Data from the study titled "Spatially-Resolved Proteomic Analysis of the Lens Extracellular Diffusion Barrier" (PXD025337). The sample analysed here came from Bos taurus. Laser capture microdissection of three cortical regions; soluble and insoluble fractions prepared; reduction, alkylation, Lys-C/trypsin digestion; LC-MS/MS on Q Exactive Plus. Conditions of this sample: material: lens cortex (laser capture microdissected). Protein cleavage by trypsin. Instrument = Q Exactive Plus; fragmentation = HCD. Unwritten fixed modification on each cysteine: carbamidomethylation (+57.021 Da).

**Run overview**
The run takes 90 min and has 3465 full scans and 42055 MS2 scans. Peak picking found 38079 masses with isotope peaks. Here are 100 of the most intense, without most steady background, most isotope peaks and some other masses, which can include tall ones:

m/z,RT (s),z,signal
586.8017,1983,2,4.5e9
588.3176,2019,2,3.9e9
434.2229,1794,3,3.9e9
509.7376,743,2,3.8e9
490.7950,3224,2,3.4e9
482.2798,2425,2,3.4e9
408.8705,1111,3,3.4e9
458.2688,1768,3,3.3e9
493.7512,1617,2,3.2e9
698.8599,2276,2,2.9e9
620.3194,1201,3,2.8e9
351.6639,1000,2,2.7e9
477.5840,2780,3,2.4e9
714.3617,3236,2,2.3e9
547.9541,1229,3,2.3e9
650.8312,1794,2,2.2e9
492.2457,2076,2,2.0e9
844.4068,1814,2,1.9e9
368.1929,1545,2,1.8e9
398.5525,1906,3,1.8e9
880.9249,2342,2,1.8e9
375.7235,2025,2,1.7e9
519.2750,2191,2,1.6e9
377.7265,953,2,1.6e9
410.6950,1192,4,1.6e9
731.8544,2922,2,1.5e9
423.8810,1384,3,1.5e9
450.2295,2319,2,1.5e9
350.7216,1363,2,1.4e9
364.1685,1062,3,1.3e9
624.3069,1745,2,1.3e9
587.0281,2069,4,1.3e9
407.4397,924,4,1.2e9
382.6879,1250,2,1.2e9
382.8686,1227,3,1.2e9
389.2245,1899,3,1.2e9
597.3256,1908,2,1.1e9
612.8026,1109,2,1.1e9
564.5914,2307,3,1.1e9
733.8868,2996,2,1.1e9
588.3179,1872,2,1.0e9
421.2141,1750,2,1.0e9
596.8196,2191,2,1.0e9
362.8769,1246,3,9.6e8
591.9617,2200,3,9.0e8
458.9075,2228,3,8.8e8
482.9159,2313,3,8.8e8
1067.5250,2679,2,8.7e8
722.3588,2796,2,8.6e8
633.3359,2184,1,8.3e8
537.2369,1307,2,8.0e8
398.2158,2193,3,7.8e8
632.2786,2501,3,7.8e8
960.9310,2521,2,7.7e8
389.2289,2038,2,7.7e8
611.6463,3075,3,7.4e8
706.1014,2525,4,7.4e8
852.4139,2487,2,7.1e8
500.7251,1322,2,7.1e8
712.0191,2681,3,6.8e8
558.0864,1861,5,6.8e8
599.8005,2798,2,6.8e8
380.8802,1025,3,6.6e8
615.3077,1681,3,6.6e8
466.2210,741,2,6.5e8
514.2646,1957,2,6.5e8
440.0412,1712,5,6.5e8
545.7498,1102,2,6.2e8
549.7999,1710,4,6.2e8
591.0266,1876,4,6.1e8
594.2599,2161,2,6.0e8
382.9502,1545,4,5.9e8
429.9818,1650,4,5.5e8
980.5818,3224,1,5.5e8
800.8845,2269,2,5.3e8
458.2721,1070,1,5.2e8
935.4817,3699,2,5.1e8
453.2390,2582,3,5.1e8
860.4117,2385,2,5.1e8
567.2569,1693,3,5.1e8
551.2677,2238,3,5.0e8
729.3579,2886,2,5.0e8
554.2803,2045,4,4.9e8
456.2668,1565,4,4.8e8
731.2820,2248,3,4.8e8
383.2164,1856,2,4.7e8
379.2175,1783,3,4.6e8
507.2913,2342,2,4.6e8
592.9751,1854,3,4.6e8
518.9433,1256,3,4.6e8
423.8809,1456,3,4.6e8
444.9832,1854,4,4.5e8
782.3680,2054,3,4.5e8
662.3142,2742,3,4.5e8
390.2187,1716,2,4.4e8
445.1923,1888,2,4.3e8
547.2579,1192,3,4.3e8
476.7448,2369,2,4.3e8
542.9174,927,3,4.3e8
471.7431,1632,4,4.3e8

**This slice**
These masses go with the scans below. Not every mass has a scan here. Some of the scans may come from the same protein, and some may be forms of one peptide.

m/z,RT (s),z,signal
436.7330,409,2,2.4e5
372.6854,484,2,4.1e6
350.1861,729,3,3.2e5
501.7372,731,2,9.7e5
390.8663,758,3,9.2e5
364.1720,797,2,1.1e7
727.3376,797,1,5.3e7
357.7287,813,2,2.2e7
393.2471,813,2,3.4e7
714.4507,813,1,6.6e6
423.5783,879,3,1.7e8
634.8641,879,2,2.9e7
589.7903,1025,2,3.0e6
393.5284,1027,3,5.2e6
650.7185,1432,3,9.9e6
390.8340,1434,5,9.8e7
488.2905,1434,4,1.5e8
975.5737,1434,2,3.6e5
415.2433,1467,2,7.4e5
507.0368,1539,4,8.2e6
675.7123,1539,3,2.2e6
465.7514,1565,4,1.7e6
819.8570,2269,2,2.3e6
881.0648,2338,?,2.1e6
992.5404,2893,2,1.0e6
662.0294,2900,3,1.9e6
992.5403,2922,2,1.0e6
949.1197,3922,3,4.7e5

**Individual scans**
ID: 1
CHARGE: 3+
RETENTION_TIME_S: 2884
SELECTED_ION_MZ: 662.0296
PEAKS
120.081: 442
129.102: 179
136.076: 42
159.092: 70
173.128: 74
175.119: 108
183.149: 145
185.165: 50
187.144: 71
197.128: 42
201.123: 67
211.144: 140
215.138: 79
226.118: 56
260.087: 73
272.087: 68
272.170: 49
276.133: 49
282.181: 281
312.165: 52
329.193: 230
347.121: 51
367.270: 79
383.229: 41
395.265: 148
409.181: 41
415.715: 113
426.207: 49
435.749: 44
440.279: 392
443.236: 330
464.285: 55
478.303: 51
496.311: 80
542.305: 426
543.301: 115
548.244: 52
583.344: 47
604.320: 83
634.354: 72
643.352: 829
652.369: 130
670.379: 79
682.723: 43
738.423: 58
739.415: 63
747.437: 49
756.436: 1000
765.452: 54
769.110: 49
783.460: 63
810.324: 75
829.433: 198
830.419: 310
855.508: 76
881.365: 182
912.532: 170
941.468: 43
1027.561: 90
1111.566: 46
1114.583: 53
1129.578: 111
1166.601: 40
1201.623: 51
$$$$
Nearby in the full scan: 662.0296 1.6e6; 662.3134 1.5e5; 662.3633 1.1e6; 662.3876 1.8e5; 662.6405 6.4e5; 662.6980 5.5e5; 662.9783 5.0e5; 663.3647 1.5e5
Ranking:
- PLAITSSLSSDGVLTVNGPR (confidence 99%)
Protein: Alpha-crystallin B chain (CRYAB, P02510)
Peak labels: 175.119 y1 | 272.170 y2 | 329.193 y3 | 443.236 y4 | 542.305 y5 | 643.352 y6 | 756.436 y7 | 855.508 y8 | 912.532 y9 | 1027.561 y10 | 1114.583 y11 | 1201.623 y12 | 211.144 b2 | 282.181 b3 | 395.265 b4 | 496.311 b5 | 583.344 b6 | 670.379 b7 | 783.460 b8 | 1129.578 b12 | 312.165 y3-NH3 | 426.207 y4-NH3 | 738.423 y7-H2O | 739.415 y7-NH3 | 478.303 b5-H2O | 652.369 b7-H2O | 765.452 b8-H2O | 1111.566 b12-H2O | 183.149 a2 | 367.270 a4 | 173.128 internal SL-CO | 187.144 internal IT-CO | 197.128 internal IT-H2O | 201.123 internal SL | 215.138 internal IT | 260.087 internal SDG | 347.121 internal SSDG

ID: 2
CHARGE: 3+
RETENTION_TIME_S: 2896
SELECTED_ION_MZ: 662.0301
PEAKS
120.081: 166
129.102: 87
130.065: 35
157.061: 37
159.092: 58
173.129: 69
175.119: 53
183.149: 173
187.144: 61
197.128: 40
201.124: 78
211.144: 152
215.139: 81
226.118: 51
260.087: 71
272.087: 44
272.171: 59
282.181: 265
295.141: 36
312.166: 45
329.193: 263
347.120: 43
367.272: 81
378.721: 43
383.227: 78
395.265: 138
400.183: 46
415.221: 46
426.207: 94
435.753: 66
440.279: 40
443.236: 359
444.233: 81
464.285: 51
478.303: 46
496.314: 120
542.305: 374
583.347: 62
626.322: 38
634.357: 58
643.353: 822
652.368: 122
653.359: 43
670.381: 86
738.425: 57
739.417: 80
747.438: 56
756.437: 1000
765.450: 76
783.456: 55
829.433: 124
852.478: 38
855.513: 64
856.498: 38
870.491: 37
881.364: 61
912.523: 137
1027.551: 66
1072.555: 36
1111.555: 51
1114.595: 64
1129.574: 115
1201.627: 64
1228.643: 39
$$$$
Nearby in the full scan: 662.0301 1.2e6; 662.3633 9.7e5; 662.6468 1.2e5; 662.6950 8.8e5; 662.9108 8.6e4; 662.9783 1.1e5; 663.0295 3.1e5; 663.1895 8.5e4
The same precursor as scan 1 and at about the same time. Shared peaks include that scan's y5, y6, y7, y8, y9, y10, y11 and y12.
Ranking:
- PLAITSSLSSDGVLTVNGPR (confidence 99%)
Protein: Alpha-crystallin B chain (CRYAB, P02510)
Peak labels: 175.119 y1 | 272.171 y2 | 329.193 y3 | 443.236 y4 | 542.305 y5 | 643.353 y6 | 756.437 y7 | 378.721 y7++ | 855.513 y8 | 912.523 y9 | 1027.551 y10 | 1114.595 y11 | 1201.627 y12 | 211.144 b2 | 282.181 b3 | 395.265 b4 | 496.314 b5 | 583.347 b6 | 670.381 b7 | 783.456 b8 | 870.491 b9 | 1072.555 b11 | 1129.574 b12 | 1228.643 b13 | 312.166 y3-NH3 | 426.207 y4-NH3 | 626.322 y6-NH3 | 738.425 y7-H2O | 739.417 y7-NH3 | 478.303 b5-H2O | 652.368 b7-H2O | 765.450 b8-H2O | 852.478 b9-H2O | 1111.555 b12-H2O | 183.149 a2 | 367.272 a4 | 173.129 internal SL-CO | 187.144 internal IT-CO | 197.128 internal IT-H2O | 201.124 internal SL | 215.139 internal IT | 260.087 internal SDG | 347.120 internal SSDG

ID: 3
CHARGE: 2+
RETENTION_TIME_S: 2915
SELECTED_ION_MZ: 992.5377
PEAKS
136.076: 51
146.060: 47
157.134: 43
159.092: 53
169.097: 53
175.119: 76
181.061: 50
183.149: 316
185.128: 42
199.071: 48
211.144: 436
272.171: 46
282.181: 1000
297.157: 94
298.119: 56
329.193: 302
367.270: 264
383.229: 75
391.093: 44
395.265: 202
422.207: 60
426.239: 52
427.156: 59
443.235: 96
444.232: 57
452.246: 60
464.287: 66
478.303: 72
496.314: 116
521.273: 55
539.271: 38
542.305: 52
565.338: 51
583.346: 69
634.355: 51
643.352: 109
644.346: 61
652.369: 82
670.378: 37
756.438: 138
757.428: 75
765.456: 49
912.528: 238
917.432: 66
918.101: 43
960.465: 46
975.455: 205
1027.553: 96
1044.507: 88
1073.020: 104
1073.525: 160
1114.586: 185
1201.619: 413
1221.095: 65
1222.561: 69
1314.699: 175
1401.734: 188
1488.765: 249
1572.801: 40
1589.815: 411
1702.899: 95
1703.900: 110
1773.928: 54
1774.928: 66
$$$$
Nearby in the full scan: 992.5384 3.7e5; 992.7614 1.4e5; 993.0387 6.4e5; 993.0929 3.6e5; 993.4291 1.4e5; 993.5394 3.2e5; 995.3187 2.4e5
Same neutral mass as scan 1, at another charge. The peaks in common include that scan's y4, y5, y6, y7, y9, y10, y11 and y12.
Ranking:
- PLAITSSLSSDGVLTVNGPR (confidence 99%)
Protein: Alpha-crystallin B chain (CRYAB, P02510)
Peak labels: 175.119 y1 | 272.171 y2 | 329.193 y3 | 443.235 y4 | 542.305 y5 | 643.352 y6 | 756.438 y7 | 912.528 y9 | 1027.553 y10 | 1114.586 y11 | 1201.619 y12 | 1314.699 y13 | 1401.734 y14 | 1488.765 y15 | 1589.815 y16 | 1702.899 y17 | 1773.928 y18 | 211.144 b2 | 282.181 b3 | 395.265 b4 | 496.314 b5 | 583.346 b6 | 670.378 b7 | 1572.801 y16-NH3 | 478.303 b5-H2O | 565.338 b6-H2O | 652.369 b7-H2O | 765.456 b8-H2O | 183.149 a2 | 367.270 a4 | 157.134 internal LA-CO | 185.128 internal LA | 1703.900 y17 isotope | 1774.928 y18 isotope

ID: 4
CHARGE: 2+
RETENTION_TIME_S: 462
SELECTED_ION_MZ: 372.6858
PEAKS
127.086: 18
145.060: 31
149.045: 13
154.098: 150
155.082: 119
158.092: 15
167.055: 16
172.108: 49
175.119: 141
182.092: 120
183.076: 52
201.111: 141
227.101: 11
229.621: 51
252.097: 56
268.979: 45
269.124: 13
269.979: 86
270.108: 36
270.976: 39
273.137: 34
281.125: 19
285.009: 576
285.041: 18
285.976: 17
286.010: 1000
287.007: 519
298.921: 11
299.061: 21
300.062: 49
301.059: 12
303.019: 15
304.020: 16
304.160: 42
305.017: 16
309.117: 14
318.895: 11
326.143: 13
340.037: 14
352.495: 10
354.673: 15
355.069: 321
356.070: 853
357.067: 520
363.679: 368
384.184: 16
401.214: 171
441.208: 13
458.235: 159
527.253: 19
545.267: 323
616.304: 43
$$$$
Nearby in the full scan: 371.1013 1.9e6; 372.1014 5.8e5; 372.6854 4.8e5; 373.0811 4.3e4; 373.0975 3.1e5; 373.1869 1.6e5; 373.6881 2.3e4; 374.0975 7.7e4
Ranking:
- QASGPER (confidence 99%)
Protein: Alpha-crystallin B chain (CRYAB, P02510)
Peak labels: 175.119 y1 | 304.160 y2 | 401.214 y3 | 458.235 y4 | 229.621 y4++ | 545.267 y5 | 273.137 y5++ | 616.304 y6 | 441.208 b5 | 158.092 y1-NH3 | 384.184 y3-NH3 | 527.253 y5-H2O | 182.092 b2-H2O | 183.076 b2-NH3 | 269.124 b3-H2O | 270.108 b3-NH3 | 326.143 b4-H2O | 172.108 a2 | 363.679 parent-H2O++

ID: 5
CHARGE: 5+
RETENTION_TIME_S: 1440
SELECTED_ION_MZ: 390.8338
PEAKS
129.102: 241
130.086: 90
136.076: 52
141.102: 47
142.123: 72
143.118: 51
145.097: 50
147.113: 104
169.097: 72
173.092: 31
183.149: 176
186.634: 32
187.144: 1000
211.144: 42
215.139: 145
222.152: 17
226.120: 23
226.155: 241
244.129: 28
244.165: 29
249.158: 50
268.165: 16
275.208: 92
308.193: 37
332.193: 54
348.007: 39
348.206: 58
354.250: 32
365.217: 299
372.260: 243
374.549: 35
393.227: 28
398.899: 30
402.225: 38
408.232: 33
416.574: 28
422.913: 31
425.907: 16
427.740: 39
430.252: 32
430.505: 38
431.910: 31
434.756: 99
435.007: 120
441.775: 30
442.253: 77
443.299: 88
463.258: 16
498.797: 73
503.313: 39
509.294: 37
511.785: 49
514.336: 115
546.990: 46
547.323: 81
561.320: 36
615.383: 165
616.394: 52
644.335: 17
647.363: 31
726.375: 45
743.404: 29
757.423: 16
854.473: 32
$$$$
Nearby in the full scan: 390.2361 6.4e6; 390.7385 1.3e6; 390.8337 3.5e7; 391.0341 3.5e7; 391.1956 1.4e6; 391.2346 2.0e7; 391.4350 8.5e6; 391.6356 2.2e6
Ranking:
- TIPITREEKPAVTAAPKK (confidence 99%)
Protein: Alpha-crystallin B chain (CRYAB, P02510)
Peak labels: 147.113 y1 | 275.208 y2 | 372.260 y3 | 186.634 y3++ | 443.299 y4 | 222.152 y4++ | 514.336 y5 | 615.383 y6 | 308.193 y6++ | 441.775 y9++ | 509.294 y14+++ | 546.990 y15+++ | 348.007 y16^5 | 215.139 b2 | 129.102 y1-H2O | 130.086 y1-NH3 | 354.250 y3-H2O | 249.158 y5-NH3++ | 187.144 a2 | 141.102 internal PA-CO | 145.097 internal TA-CO | 169.097 internal PA | 173.092 internal TA | 183.149 internal IP-CO | 211.144 internal IP | 226.120 internal TAA-H2O | 226.155 internal KP | 244.129 internal TAA | 268.165 internal PAV | 726.375 internal PITREE | 348.206 y16^5 isotope | 547.323 y15+++ isotope

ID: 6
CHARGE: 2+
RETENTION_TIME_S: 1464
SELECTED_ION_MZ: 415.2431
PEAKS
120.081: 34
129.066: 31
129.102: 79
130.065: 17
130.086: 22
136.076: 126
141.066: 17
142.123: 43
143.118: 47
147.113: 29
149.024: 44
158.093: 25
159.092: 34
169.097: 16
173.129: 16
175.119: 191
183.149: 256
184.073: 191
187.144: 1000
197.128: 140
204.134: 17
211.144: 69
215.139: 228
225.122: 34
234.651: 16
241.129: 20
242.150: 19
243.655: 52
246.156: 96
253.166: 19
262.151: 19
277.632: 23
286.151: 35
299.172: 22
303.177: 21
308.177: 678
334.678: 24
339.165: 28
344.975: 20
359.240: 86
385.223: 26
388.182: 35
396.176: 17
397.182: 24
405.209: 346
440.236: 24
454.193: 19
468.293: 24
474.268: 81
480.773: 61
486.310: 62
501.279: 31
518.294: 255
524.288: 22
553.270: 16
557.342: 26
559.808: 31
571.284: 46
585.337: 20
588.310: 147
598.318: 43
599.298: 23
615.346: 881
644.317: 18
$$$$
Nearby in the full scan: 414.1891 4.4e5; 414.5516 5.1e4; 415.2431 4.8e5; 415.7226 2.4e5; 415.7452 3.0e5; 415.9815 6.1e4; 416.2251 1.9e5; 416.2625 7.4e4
Ranking:
- TIPITRE (confidence 80%)
- other (confidence 20%)
Protein: Alpha-crystallin B chain (CRYAB, P02510), if the peptide is right
Peak labels: 405.209 y3 | 518.294 y4 | 615.346 y5 | 308.177 y5++ | 215.139 b2 | 286.151 y2-H2O | 388.182 y3-NH3 | 598.318 y5-NH3 | 299.172 y5-H2O++ | 197.128 b2-H2O | 187.144 a2 | 183.149 internal IP-CO | 211.144 internal IP | 468.293 internal PITR

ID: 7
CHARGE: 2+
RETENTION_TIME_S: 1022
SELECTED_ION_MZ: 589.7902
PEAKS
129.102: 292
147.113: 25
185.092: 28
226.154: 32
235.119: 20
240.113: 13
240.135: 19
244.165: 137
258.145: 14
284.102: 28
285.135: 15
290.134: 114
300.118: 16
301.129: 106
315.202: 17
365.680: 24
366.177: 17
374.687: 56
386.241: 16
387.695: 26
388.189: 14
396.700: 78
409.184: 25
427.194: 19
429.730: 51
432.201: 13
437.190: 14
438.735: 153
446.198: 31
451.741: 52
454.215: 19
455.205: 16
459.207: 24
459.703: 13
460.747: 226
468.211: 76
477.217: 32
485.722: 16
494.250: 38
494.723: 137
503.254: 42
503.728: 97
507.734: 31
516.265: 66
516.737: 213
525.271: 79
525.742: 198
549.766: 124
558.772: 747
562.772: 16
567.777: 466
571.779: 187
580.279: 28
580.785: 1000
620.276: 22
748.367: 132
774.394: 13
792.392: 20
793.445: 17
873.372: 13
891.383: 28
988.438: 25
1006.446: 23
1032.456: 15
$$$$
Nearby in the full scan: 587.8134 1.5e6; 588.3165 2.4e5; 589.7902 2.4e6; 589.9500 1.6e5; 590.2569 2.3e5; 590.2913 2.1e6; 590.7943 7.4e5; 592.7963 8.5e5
Ranking: not identified

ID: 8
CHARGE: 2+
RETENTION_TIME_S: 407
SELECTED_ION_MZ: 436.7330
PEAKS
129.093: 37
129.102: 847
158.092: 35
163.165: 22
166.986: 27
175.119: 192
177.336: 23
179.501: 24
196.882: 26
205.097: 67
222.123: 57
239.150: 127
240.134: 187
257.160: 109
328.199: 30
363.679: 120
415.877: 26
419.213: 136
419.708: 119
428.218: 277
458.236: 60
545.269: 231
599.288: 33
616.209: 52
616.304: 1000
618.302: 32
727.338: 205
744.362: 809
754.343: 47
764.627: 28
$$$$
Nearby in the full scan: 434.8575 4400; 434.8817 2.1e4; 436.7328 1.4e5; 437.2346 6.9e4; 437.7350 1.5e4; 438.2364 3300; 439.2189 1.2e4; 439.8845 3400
Against scan 4, the neutral mass is about 128.09 Da heavier. The peaks in common include scan 4's y1, y4, y5 and y6.
Ranking:
- KQASGPER (confidence 99%)
Protein: Alpha-crystallin B chain (CRYAB, P02510)
Peak labels: 175.119 y1 | 458.236 y4 | 545.269 y5 | 616.304 y6 | 744.362 y7 | 257.160 b2 | 328.199 b3 | 158.092 y1-NH3 | 727.338 y7-NH3 | 363.679 y7-H2O++ | 239.150 b2-H2O | 240.134 b2-NH3 | 428.218 parent-NH3++

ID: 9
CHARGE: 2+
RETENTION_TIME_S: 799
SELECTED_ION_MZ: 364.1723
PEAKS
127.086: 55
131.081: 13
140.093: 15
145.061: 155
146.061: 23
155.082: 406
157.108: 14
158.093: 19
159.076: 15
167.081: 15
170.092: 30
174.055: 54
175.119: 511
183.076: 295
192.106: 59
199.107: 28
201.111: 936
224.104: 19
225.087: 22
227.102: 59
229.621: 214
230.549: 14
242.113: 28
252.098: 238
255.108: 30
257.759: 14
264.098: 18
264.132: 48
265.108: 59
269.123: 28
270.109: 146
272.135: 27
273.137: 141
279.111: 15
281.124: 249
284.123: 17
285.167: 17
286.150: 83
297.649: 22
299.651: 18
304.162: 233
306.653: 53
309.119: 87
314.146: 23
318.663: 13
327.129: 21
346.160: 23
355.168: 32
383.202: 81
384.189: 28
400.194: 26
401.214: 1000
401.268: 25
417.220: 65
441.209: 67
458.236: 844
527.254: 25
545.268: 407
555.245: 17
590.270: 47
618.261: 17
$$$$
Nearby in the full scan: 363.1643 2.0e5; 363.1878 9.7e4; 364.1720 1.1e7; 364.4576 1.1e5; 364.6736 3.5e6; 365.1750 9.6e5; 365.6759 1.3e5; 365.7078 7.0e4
Compared with scan 4, this peptide measures about 17.03 Da lighter. The peaks in common include that scan's y1, y2, y3, y4, y4++, y5 and y5++.
Ranking:
- (pyro)-QASGPER (confidence 99%)
Protein: Alpha-crystallin B chain (CRYAB, P02510)
Peak labels: 175.119 y1 | 304.162 y2 | 401.214 y3 | 458.236 y4 | 229.621 y4++ | 545.268 y5 | 273.137 y5++ | 183.076 b2 | 270.109 b3 | 327.129 b4 | 157.108 y1-H2O | 158.093 y1-NH3 | 286.150 y2-H2O | 383.202 y3-H2O | 384.189 y3-NH3 | 441.209 y4-NH3 | 527.254 y5-H2O | 264.132 y5-H2O++ | 299.651 y6-H2O++ | 252.098 b3-H2O | 309.119 b4-H2O | 155.082 a2 | 242.113 a3 | 355.168 parent-H2O++ | 131.081 internal AS-CO | 145.061 internal SG | 159.076 internal AS | 199.107 internal PE-CO | 227.102 internal PE | 284.123 internal GPE

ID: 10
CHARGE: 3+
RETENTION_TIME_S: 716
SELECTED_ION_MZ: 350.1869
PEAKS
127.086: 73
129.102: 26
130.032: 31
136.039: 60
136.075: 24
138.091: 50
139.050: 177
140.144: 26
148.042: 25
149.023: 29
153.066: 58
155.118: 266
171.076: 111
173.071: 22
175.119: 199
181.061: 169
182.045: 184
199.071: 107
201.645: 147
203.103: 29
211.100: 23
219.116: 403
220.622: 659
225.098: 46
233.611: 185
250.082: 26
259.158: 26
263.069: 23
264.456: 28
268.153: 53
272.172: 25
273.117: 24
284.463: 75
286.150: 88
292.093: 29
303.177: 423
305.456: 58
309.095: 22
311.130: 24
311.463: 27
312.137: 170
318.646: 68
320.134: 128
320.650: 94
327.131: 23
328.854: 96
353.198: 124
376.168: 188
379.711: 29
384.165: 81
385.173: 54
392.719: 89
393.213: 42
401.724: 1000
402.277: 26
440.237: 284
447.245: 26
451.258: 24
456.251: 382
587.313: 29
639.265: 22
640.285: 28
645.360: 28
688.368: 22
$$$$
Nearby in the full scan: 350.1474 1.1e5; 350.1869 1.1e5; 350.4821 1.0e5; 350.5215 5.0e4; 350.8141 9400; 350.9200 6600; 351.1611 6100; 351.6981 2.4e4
Ranking:
- M(ox)VPTSDVKR (confidence 99%)
Protein: DUF4592 domain-containing protein (KIAA1210, A0AAA9TQM0)
Peak labels: 175.119 y1 | 201.645 y3++ | 259.158 y4++ | 353.198 y6++ | 401.724 y7++ | 268.153 y7+++ | 451.258 y8++ | 587.313 y5-NH3 | 688.368 y6-NH3 | 392.719 y7-H2O++ | 393.213 y7-NH3++ | 219.116 a2 | 328.854 parent-CH4SO+++

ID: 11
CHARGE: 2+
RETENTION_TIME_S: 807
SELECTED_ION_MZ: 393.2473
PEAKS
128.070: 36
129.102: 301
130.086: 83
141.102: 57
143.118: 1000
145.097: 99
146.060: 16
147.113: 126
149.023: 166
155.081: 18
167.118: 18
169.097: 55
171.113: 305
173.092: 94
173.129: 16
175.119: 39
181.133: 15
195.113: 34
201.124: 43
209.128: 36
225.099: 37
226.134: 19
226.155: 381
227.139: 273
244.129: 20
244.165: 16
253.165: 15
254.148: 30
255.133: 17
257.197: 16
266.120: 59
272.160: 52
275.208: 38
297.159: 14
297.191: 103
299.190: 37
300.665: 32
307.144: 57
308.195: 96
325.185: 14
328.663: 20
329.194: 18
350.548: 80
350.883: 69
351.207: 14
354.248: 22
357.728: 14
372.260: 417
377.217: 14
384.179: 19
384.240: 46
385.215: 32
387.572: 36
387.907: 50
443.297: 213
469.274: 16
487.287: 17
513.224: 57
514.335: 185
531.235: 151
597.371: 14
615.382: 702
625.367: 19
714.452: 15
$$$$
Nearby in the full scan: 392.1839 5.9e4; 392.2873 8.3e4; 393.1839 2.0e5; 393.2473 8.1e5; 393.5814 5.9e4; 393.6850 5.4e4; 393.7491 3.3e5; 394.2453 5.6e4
Against scan 5, this peptide measures about 1164.65 Da lighter. The peaks in common include scan 5's y1, y2, y3, y4, y5, y6 and y6++.
Ranking:
- AVTAAPKK (confidence 99%)
Protein: Alpha-crystallin B chain (CRYAB, P02510)
Peak labels: 147.113 y1 | 275.208 y2 | 372.260 y3 | 443.297 y4 | 514.335 y5 | 615.382 y6 | 308.195 y6++ | 714.452 y7 | 357.728 y7++ | 171.113 b2 | 272.160 b3 | 129.102 y1-H2O | 130.086 y1-NH3 | 257.197 y2-H2O | 354.248 y3-H2O | 597.371 y6-H2O | 299.190 y6-H2O++ | 254.148 b3-H2O | 325.185 b4-H2O | 143.118 a2 | 244.165 a3 | 384.240 parent-H2O++ | 141.102 internal AP-CO | 145.097 internal TA-CO | 155.081 internal TA-H2O | 169.097 internal AP | 173.092 internal TA | 173.129 internal VT-CO | 201.124 internal VT | 226.155 internal PK | 244.129 internal TAA | 297.191 internal APK

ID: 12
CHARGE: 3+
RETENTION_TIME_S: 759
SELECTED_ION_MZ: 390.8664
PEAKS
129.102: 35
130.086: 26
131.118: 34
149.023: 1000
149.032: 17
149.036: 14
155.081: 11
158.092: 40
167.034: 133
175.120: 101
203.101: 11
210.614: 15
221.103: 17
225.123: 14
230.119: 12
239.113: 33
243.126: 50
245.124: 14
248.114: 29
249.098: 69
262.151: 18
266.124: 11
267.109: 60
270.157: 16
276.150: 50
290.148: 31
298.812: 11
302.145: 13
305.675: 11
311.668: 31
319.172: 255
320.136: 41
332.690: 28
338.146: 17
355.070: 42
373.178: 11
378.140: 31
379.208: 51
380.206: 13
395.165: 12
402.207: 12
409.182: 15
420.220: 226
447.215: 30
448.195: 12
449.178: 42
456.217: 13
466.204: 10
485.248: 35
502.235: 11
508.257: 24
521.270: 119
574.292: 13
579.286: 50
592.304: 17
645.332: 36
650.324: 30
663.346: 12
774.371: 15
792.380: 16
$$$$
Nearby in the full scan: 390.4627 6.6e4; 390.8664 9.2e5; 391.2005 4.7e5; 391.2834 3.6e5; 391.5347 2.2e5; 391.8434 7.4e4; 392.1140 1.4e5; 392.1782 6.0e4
Ranking:
- LQHEAATTGSR (confidence 99%)
Protein: Adenylosuccinate synthetase isozyme 1 (ADSS1, A5PJR4)
Peak labels: 175.120 y1 | 262.151 y2 | 319.172 y3 | 420.220 y4 | 210.614 y4++ | 521.270 y5 | 592.304 y6 | 663.346 y7 | 792.380 y8 | 379.208 b3 | 508.257 b4 | 579.286 b5 | 290.148 b5++ | 650.324 b6 | 158.092 y1-NH3 | 245.124 y2-NH3 | 302.145 y3-NH3 | 402.207 y4-H2O | 574.292 y6-H2O | 645.332 y7-H2O | 774.371 y8-H2O | 456.217 y9-H2O++ | 225.123 b2-NH3 | 320.136 internal HEA-H2O | 338.146 internal HEA | 395.165 internal QHE | 409.182 internal HEAA | 466.204 internal QHEA

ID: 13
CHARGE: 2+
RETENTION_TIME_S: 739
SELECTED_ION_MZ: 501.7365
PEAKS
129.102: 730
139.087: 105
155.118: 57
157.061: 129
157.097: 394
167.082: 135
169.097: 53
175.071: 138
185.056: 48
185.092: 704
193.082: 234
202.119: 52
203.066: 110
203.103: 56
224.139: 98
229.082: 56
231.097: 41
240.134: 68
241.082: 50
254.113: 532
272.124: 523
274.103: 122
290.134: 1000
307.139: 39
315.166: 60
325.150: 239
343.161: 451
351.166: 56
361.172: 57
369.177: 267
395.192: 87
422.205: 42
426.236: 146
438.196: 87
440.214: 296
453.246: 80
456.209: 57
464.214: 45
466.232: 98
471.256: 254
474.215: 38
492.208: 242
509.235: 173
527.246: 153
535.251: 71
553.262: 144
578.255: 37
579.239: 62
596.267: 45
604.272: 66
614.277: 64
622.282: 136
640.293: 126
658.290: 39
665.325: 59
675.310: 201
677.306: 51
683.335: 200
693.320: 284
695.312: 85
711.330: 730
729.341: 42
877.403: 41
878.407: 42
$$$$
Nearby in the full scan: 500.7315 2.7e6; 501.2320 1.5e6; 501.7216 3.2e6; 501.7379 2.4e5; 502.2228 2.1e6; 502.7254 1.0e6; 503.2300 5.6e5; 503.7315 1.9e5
Ranking:
- SPSPPEACR as its M+2 isotope (confidence 75%)
- other (confidence 25%)
Protein: Interferon regulatory factor 8 (IRF8, A0A3S5ZP50), if the peptide is right
Peak labels: 729.341 y6 | 185.092 b2 | 272.124 b3 | 369.177 b4 | 466.232 b5 | 614.277 y5-H2O | 711.330 y6-H2O | 167.082 b2-H2O | 254.113 b3-H2O | 351.166 b4-H2O | 157.097 a2 | 395.192 internal PPEA

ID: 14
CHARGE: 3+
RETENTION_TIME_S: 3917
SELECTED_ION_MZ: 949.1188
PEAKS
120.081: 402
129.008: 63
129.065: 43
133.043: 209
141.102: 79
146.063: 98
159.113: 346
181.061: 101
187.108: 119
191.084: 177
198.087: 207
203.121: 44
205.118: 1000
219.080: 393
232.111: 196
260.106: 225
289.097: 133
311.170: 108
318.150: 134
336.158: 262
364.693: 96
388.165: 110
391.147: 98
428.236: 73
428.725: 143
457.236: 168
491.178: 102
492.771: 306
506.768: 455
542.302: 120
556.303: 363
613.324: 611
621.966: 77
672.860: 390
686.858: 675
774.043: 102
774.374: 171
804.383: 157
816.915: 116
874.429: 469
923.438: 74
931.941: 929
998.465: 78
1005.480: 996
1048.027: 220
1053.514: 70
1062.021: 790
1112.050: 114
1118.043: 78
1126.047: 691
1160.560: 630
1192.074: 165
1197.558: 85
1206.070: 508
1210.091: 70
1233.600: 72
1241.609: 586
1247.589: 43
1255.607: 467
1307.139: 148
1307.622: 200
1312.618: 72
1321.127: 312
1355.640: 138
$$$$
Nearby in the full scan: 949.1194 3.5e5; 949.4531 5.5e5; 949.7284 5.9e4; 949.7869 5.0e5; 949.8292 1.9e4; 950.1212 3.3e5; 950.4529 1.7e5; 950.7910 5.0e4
Ranking:
- RRDTAQQGVVNFPYDDFIQCVMSV (confidence 99%)
Protein: Sorcin (SRI, F6QQY9)
Peak labels: 205.118 y2 | 336.158 y3 | 428.236 b3 | 364.693 b6++ | 428.725 b7++ | 457.236 b8++ | 506.768 b9++ | 556.303 b10++ | 613.324 b11++ | 686.858 b12++ | 816.915 b14++ | 874.429 b15++ | 931.941 b16++ | 1005.480 b17++ | 1062.021 b18++ | 1126.047 b19++ | 1206.070 b20++ | 1255.607 b21++ | 1321.127 b22++ | 187.108 y2-H2O | 318.150 y3-H2O | 923.438 b16-NH3++ | 1053.514 b18-NH3++ | 1197.558 b20-NH3++ | 1312.618 b22-NH3++ | 1355.640 b23-H2O++ | 191.084 internal MS-CO | 219.080 internal MS | 232.111 internal CV-CO | 260.106 internal CV | 289.097 internal QC | 388.165 internal QCV | 391.147 internal CVM | 491.178 internal PYDD | 120.081 immonium F | 133.043 immonium C(cam)

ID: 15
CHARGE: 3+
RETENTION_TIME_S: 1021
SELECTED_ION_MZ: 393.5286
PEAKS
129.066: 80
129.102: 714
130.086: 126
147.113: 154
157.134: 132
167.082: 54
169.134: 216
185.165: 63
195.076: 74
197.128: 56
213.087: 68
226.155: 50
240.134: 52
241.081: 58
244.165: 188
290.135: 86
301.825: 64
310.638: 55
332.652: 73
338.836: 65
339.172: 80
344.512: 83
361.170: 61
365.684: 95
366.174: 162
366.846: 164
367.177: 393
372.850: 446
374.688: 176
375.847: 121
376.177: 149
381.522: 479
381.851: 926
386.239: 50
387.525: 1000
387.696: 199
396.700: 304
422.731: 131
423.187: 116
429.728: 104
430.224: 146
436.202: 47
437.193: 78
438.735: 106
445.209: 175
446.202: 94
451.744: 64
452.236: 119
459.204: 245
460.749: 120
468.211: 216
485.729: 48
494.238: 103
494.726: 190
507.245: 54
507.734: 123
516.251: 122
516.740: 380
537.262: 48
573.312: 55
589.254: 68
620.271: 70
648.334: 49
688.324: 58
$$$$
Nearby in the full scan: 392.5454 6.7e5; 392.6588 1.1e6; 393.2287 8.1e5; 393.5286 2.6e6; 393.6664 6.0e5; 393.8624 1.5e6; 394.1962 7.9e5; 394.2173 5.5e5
Ranking: no confident match

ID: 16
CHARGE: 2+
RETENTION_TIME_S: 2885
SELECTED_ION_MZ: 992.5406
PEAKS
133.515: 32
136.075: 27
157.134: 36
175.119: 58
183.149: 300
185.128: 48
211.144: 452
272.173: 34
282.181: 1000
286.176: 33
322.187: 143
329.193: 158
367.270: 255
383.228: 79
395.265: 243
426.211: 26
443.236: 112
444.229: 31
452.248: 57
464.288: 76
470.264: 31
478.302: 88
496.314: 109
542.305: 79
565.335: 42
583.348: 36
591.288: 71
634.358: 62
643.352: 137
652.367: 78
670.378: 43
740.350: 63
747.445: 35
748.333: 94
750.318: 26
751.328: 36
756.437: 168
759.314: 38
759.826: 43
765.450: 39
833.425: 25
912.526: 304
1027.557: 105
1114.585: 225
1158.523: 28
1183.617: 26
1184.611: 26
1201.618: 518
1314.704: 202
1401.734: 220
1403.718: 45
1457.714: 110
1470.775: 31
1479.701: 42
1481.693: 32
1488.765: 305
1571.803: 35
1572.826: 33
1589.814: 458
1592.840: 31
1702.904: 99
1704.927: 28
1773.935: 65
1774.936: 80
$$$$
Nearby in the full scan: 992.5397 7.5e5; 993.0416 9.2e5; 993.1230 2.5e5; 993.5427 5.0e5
Same neutral mass as scan 1, at another charge and at about the same time. The peaks in common include scan 1's y4, y5, y6, y7, y9, y10, y11 and y12.
Ranking:
- PLAITSSLSSDGVLTVNGPR (confidence 99%)
Protein: Alpha-crystallin B chain (CRYAB, P02510)
Peak labels: 175.119 y1 | 272.173 y2 | 329.193 y3 | 443.236 y4 | 542.305 y5 | 643.352 y6 | 756.437 y7 | 912.526 y9 | 1027.557 y10 | 1114.585 y11 | 1201.618 y12 | 1314.704 y13 | 1401.734 y14 | 1488.765 y15 | 1589.814 y16 | 1702.904 y17 | 1773.935 y18 | 211.144 b2 | 282.181 b3 | 395.265 b4 | 496.314 b5 | 583.348 b6 | 670.378 b7 | 426.211 y4-NH3 | 1183.617 y12-H2O | 1571.803 y16-H2O | 478.302 b5-H2O | 565.335 b6-H2O | 652.367 b7-H2O | 765.450 b8-H2O | 183.149 a2 | 367.270 a4 | 157.134 internal LA-CO | 185.128 internal LA | 286.176 internal AIT | 1184.611 y12-H2O isotope | 1774.936 y18 isotope

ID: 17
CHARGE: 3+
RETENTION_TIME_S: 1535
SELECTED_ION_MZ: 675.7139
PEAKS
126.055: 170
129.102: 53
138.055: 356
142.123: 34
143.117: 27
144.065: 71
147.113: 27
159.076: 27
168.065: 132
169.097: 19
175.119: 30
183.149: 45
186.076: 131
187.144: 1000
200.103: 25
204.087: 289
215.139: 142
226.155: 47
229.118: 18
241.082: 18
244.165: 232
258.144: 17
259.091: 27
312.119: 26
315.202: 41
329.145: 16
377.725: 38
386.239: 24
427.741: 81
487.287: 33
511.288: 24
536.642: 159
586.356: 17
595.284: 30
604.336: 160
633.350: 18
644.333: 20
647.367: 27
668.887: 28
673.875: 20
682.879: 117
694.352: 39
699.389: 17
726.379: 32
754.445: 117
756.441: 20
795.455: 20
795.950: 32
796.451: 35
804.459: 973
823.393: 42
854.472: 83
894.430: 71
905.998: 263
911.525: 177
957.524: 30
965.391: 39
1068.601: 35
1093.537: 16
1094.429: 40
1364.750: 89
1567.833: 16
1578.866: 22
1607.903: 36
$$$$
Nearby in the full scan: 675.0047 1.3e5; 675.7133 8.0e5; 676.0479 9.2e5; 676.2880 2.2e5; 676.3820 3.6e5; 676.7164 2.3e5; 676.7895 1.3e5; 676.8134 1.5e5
Ranking:
- TIPITREEKPAVTAAPK and O-linked sugar of composition HexNAc1 (+203.079 Da), position not fixed by the fragments (confidence 90%)
Protein: Alpha-crystallin B chain (CRYAB, P02510)
Peak labels: 147.113 y1 | 244.165 y2 | 315.202 y3 | 386.239 y4 | 487.287 y5 | 586.356 y6 | 754.445 y8 | 377.725 y8++ | 699.389 y13++ | 1607.903 y15 | 804.459 y15++ | 536.642 y15+++ | 215.139 b2 | 1068.601 b9 | 129.102 y1-H2O | 226.155 y2-H2O | 795.455 y15-H2O++ | 795.950 y15-NH3++ | 187.144 a2 | 138.055 HexNAc fragment oxonium | 144.065 HexNAc fragment oxonium | 168.065 HexNAc-2H2O oxonium | 186.076 HexNAc-H2O oxonium | 204.087 HexNAc oxonium | 911.525 Y0++ | 169.097 internal PA | 241.082 internal EE-H2O | 258.144 internal EK | 259.091 internal EE | 511.288 internal PAVTAA | 726.379 internal PITREE | 796.451 y15-NH3++ isotope

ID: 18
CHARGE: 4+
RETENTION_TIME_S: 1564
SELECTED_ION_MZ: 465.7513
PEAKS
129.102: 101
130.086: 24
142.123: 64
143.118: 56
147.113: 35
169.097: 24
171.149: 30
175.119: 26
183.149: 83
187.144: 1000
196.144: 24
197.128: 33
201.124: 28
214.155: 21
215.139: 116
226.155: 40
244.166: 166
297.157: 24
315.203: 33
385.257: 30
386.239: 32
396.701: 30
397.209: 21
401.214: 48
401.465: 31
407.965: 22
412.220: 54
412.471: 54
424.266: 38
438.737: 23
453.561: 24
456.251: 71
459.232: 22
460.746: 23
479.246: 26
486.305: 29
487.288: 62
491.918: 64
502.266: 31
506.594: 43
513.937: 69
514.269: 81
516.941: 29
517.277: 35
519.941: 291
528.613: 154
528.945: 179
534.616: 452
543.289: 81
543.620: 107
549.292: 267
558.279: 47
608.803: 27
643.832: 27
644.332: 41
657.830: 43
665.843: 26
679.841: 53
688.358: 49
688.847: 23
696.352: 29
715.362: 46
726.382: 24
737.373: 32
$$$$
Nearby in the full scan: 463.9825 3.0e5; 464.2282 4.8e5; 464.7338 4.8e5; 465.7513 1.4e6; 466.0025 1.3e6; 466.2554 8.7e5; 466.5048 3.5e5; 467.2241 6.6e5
Ranking: no confident match

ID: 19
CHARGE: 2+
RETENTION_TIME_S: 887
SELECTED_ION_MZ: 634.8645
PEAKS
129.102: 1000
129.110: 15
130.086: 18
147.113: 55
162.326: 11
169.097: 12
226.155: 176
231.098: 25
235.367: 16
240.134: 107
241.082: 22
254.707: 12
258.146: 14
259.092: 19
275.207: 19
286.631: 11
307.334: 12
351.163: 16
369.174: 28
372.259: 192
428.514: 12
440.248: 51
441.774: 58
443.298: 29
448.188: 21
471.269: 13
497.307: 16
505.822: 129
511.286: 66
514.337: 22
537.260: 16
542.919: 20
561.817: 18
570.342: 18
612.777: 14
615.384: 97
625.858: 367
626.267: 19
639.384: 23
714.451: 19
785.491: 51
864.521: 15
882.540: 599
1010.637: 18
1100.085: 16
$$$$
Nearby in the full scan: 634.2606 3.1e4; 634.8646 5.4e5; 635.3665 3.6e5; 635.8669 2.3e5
Compared with scan 11, this peptide measures about 483.23 Da heavier. Recurring here: that scan's y1, y2, y3, y4, y5, y6 and y7.
Ranking:
- EEKPAVTAAPKK (confidence 99%)
Protein: Alpha-crystallin B chain (CRYAB, P02510)
Peak labels: 147.113 y1 | 275.207 y2 | 372.259 y3 | 443.298 y4 | 514.337 y5 | 615.384 y6 | 714.451 y7 | 785.491 y8 | 882.540 y9 | 441.774 y9++ | 1010.637 y10 | 505.822 y10++ | 570.342 y11++ | 259.092 b2 | 561.817 b11++ | 129.102 y1-H2O | 130.086 y1-NH3 | 497.307 y5-NH3 | 864.521 y9-H2O | 241.082 b2-H2O | 369.174 b3-H2O | 231.098 a2 | 625.858 parent-H2O++ | 169.097 internal PA | 226.155 internal KP | 240.134 internal AAP | 258.146 internal EK | 440.248 internal PAVTA | 511.286 internal PAVTAA

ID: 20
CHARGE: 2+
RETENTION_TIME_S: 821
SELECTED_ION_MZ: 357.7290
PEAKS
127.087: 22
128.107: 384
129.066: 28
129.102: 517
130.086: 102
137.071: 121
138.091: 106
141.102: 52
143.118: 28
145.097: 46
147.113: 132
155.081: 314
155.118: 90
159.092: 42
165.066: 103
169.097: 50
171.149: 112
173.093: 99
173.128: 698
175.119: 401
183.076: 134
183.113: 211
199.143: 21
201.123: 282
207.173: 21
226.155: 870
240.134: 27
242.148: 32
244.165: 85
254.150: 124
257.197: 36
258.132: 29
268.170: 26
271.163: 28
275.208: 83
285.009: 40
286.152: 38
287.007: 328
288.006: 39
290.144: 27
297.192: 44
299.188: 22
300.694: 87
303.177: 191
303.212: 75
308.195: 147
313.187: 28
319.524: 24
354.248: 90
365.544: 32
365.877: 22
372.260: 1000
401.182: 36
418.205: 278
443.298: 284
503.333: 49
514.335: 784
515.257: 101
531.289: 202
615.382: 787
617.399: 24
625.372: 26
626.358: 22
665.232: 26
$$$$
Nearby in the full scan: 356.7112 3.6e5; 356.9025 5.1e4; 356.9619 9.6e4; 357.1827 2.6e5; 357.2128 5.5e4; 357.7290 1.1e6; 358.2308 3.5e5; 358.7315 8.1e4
Against scan 11, the neutral mass is about 71.04 Da lighter. The two peak together, so the shorter may have broken off the longer in the ion source. The peaks in common include that scan's y1, y2, y3, y4, y5, y6 and y6++. Shifted by that mass: that scan's b3 to 201.123 (b2 here).
Ranking:
- VTAAPKK (confidence 99%)
Protein: Alpha-crystallin B chain (CRYAB, P02510)
Peak labels: 147.113 y1 | 275.208 y2 | 372.260 y3 | 443.298 y4 | 514.335 y5 | 615.382 y6 | 308.195 y6++ | 201.123 b2 | 129.102 y1-H2O | 130.086 y1-NH3 | 257.197 y2-H2O | 354.248 y3-H2O | 299.188 y6-H2O++ | 183.113 b2-H2O | 254.150 b3-H2O | 173.128 a2 | 244.165 a3 | 141.102 internal AP-CO | 145.097 internal TA-CO | 155.081 internal TA-H2O | 169.097 internal AP | 173.093 internal TA | 226.155 internal PK | 240.134 internal AAP | 297.192 internal APK

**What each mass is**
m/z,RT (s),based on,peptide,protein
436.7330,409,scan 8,KQASGPER,CRYAB
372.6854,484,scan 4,QASGPER,CRYAB
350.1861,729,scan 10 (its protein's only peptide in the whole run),M(ox)VPTSDVKR,DUF4592 domain-containing protein (A0AAA9TQM0) (rests on one peptide)
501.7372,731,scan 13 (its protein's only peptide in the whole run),SPSPPEACR as its M+2 isotope (uncertain),"IRF8, if the peptide is right (rests on one peptide)"
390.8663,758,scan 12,LQHEAATTGSR,ADSS1
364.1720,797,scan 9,(pyro)-QASGPER,CRYAB
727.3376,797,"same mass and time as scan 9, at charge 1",(pyro)-QASGPER,CRYAB
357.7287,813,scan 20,VTAAPKK,CRYAB
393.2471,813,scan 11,AVTAAPKK,CRYAB
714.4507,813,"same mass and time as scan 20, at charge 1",VTAAPKK,CRYAB
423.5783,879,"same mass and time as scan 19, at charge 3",EEKPAVTAAPKK,CRYAB
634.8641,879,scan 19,EEKPAVTAAPKK,CRYAB
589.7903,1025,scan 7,no label,-
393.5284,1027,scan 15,no label,-
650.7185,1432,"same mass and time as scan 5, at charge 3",TIPITREEKPAVTAAPKK,CRYAB
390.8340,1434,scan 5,TIPITREEKPAVTAAPKK,CRYAB
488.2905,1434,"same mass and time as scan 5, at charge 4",TIPITREEKPAVTAAPKK,CRYAB
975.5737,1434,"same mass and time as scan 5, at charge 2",TIPITREEKPAVTAAPKK,CRYAB
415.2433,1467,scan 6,TIPITRE (uncertain),"CRYAB, if the peptide is right"
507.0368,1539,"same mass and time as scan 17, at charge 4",TIPITREEKPAVTAAPK with O-linked sugar of composition HexNAc1 (+203.079 Da); the site is not settled,CRYAB
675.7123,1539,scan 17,TIPITREEKPAVTAAPK + O-linked sugar of composition HexNAc1 (+203.079 Da) (site open),CRYAB
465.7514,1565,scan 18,no label,-
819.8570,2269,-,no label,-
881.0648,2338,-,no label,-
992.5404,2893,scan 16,PLAITSSLSSDGVLTVNGPR,CRYAB
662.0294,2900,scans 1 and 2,PLAITSSLSSDGVLTVNGPR,CRYAB
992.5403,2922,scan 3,PLAITSSLSSDGVLTVNGPR,CRYAB
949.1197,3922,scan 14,RRDTAQQGVVNFPYDDFIQCVMSV,SRI

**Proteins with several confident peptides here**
- Scans 1, 2, 3, 4, 5, 8, 9, 11, 16, 17, 19 and 20: 8 peptides of Alpha-crystallin B chain (CRYAB, P02510). These scans cover residues 130-175 of its 175 residues. Scan 6 may belong here too.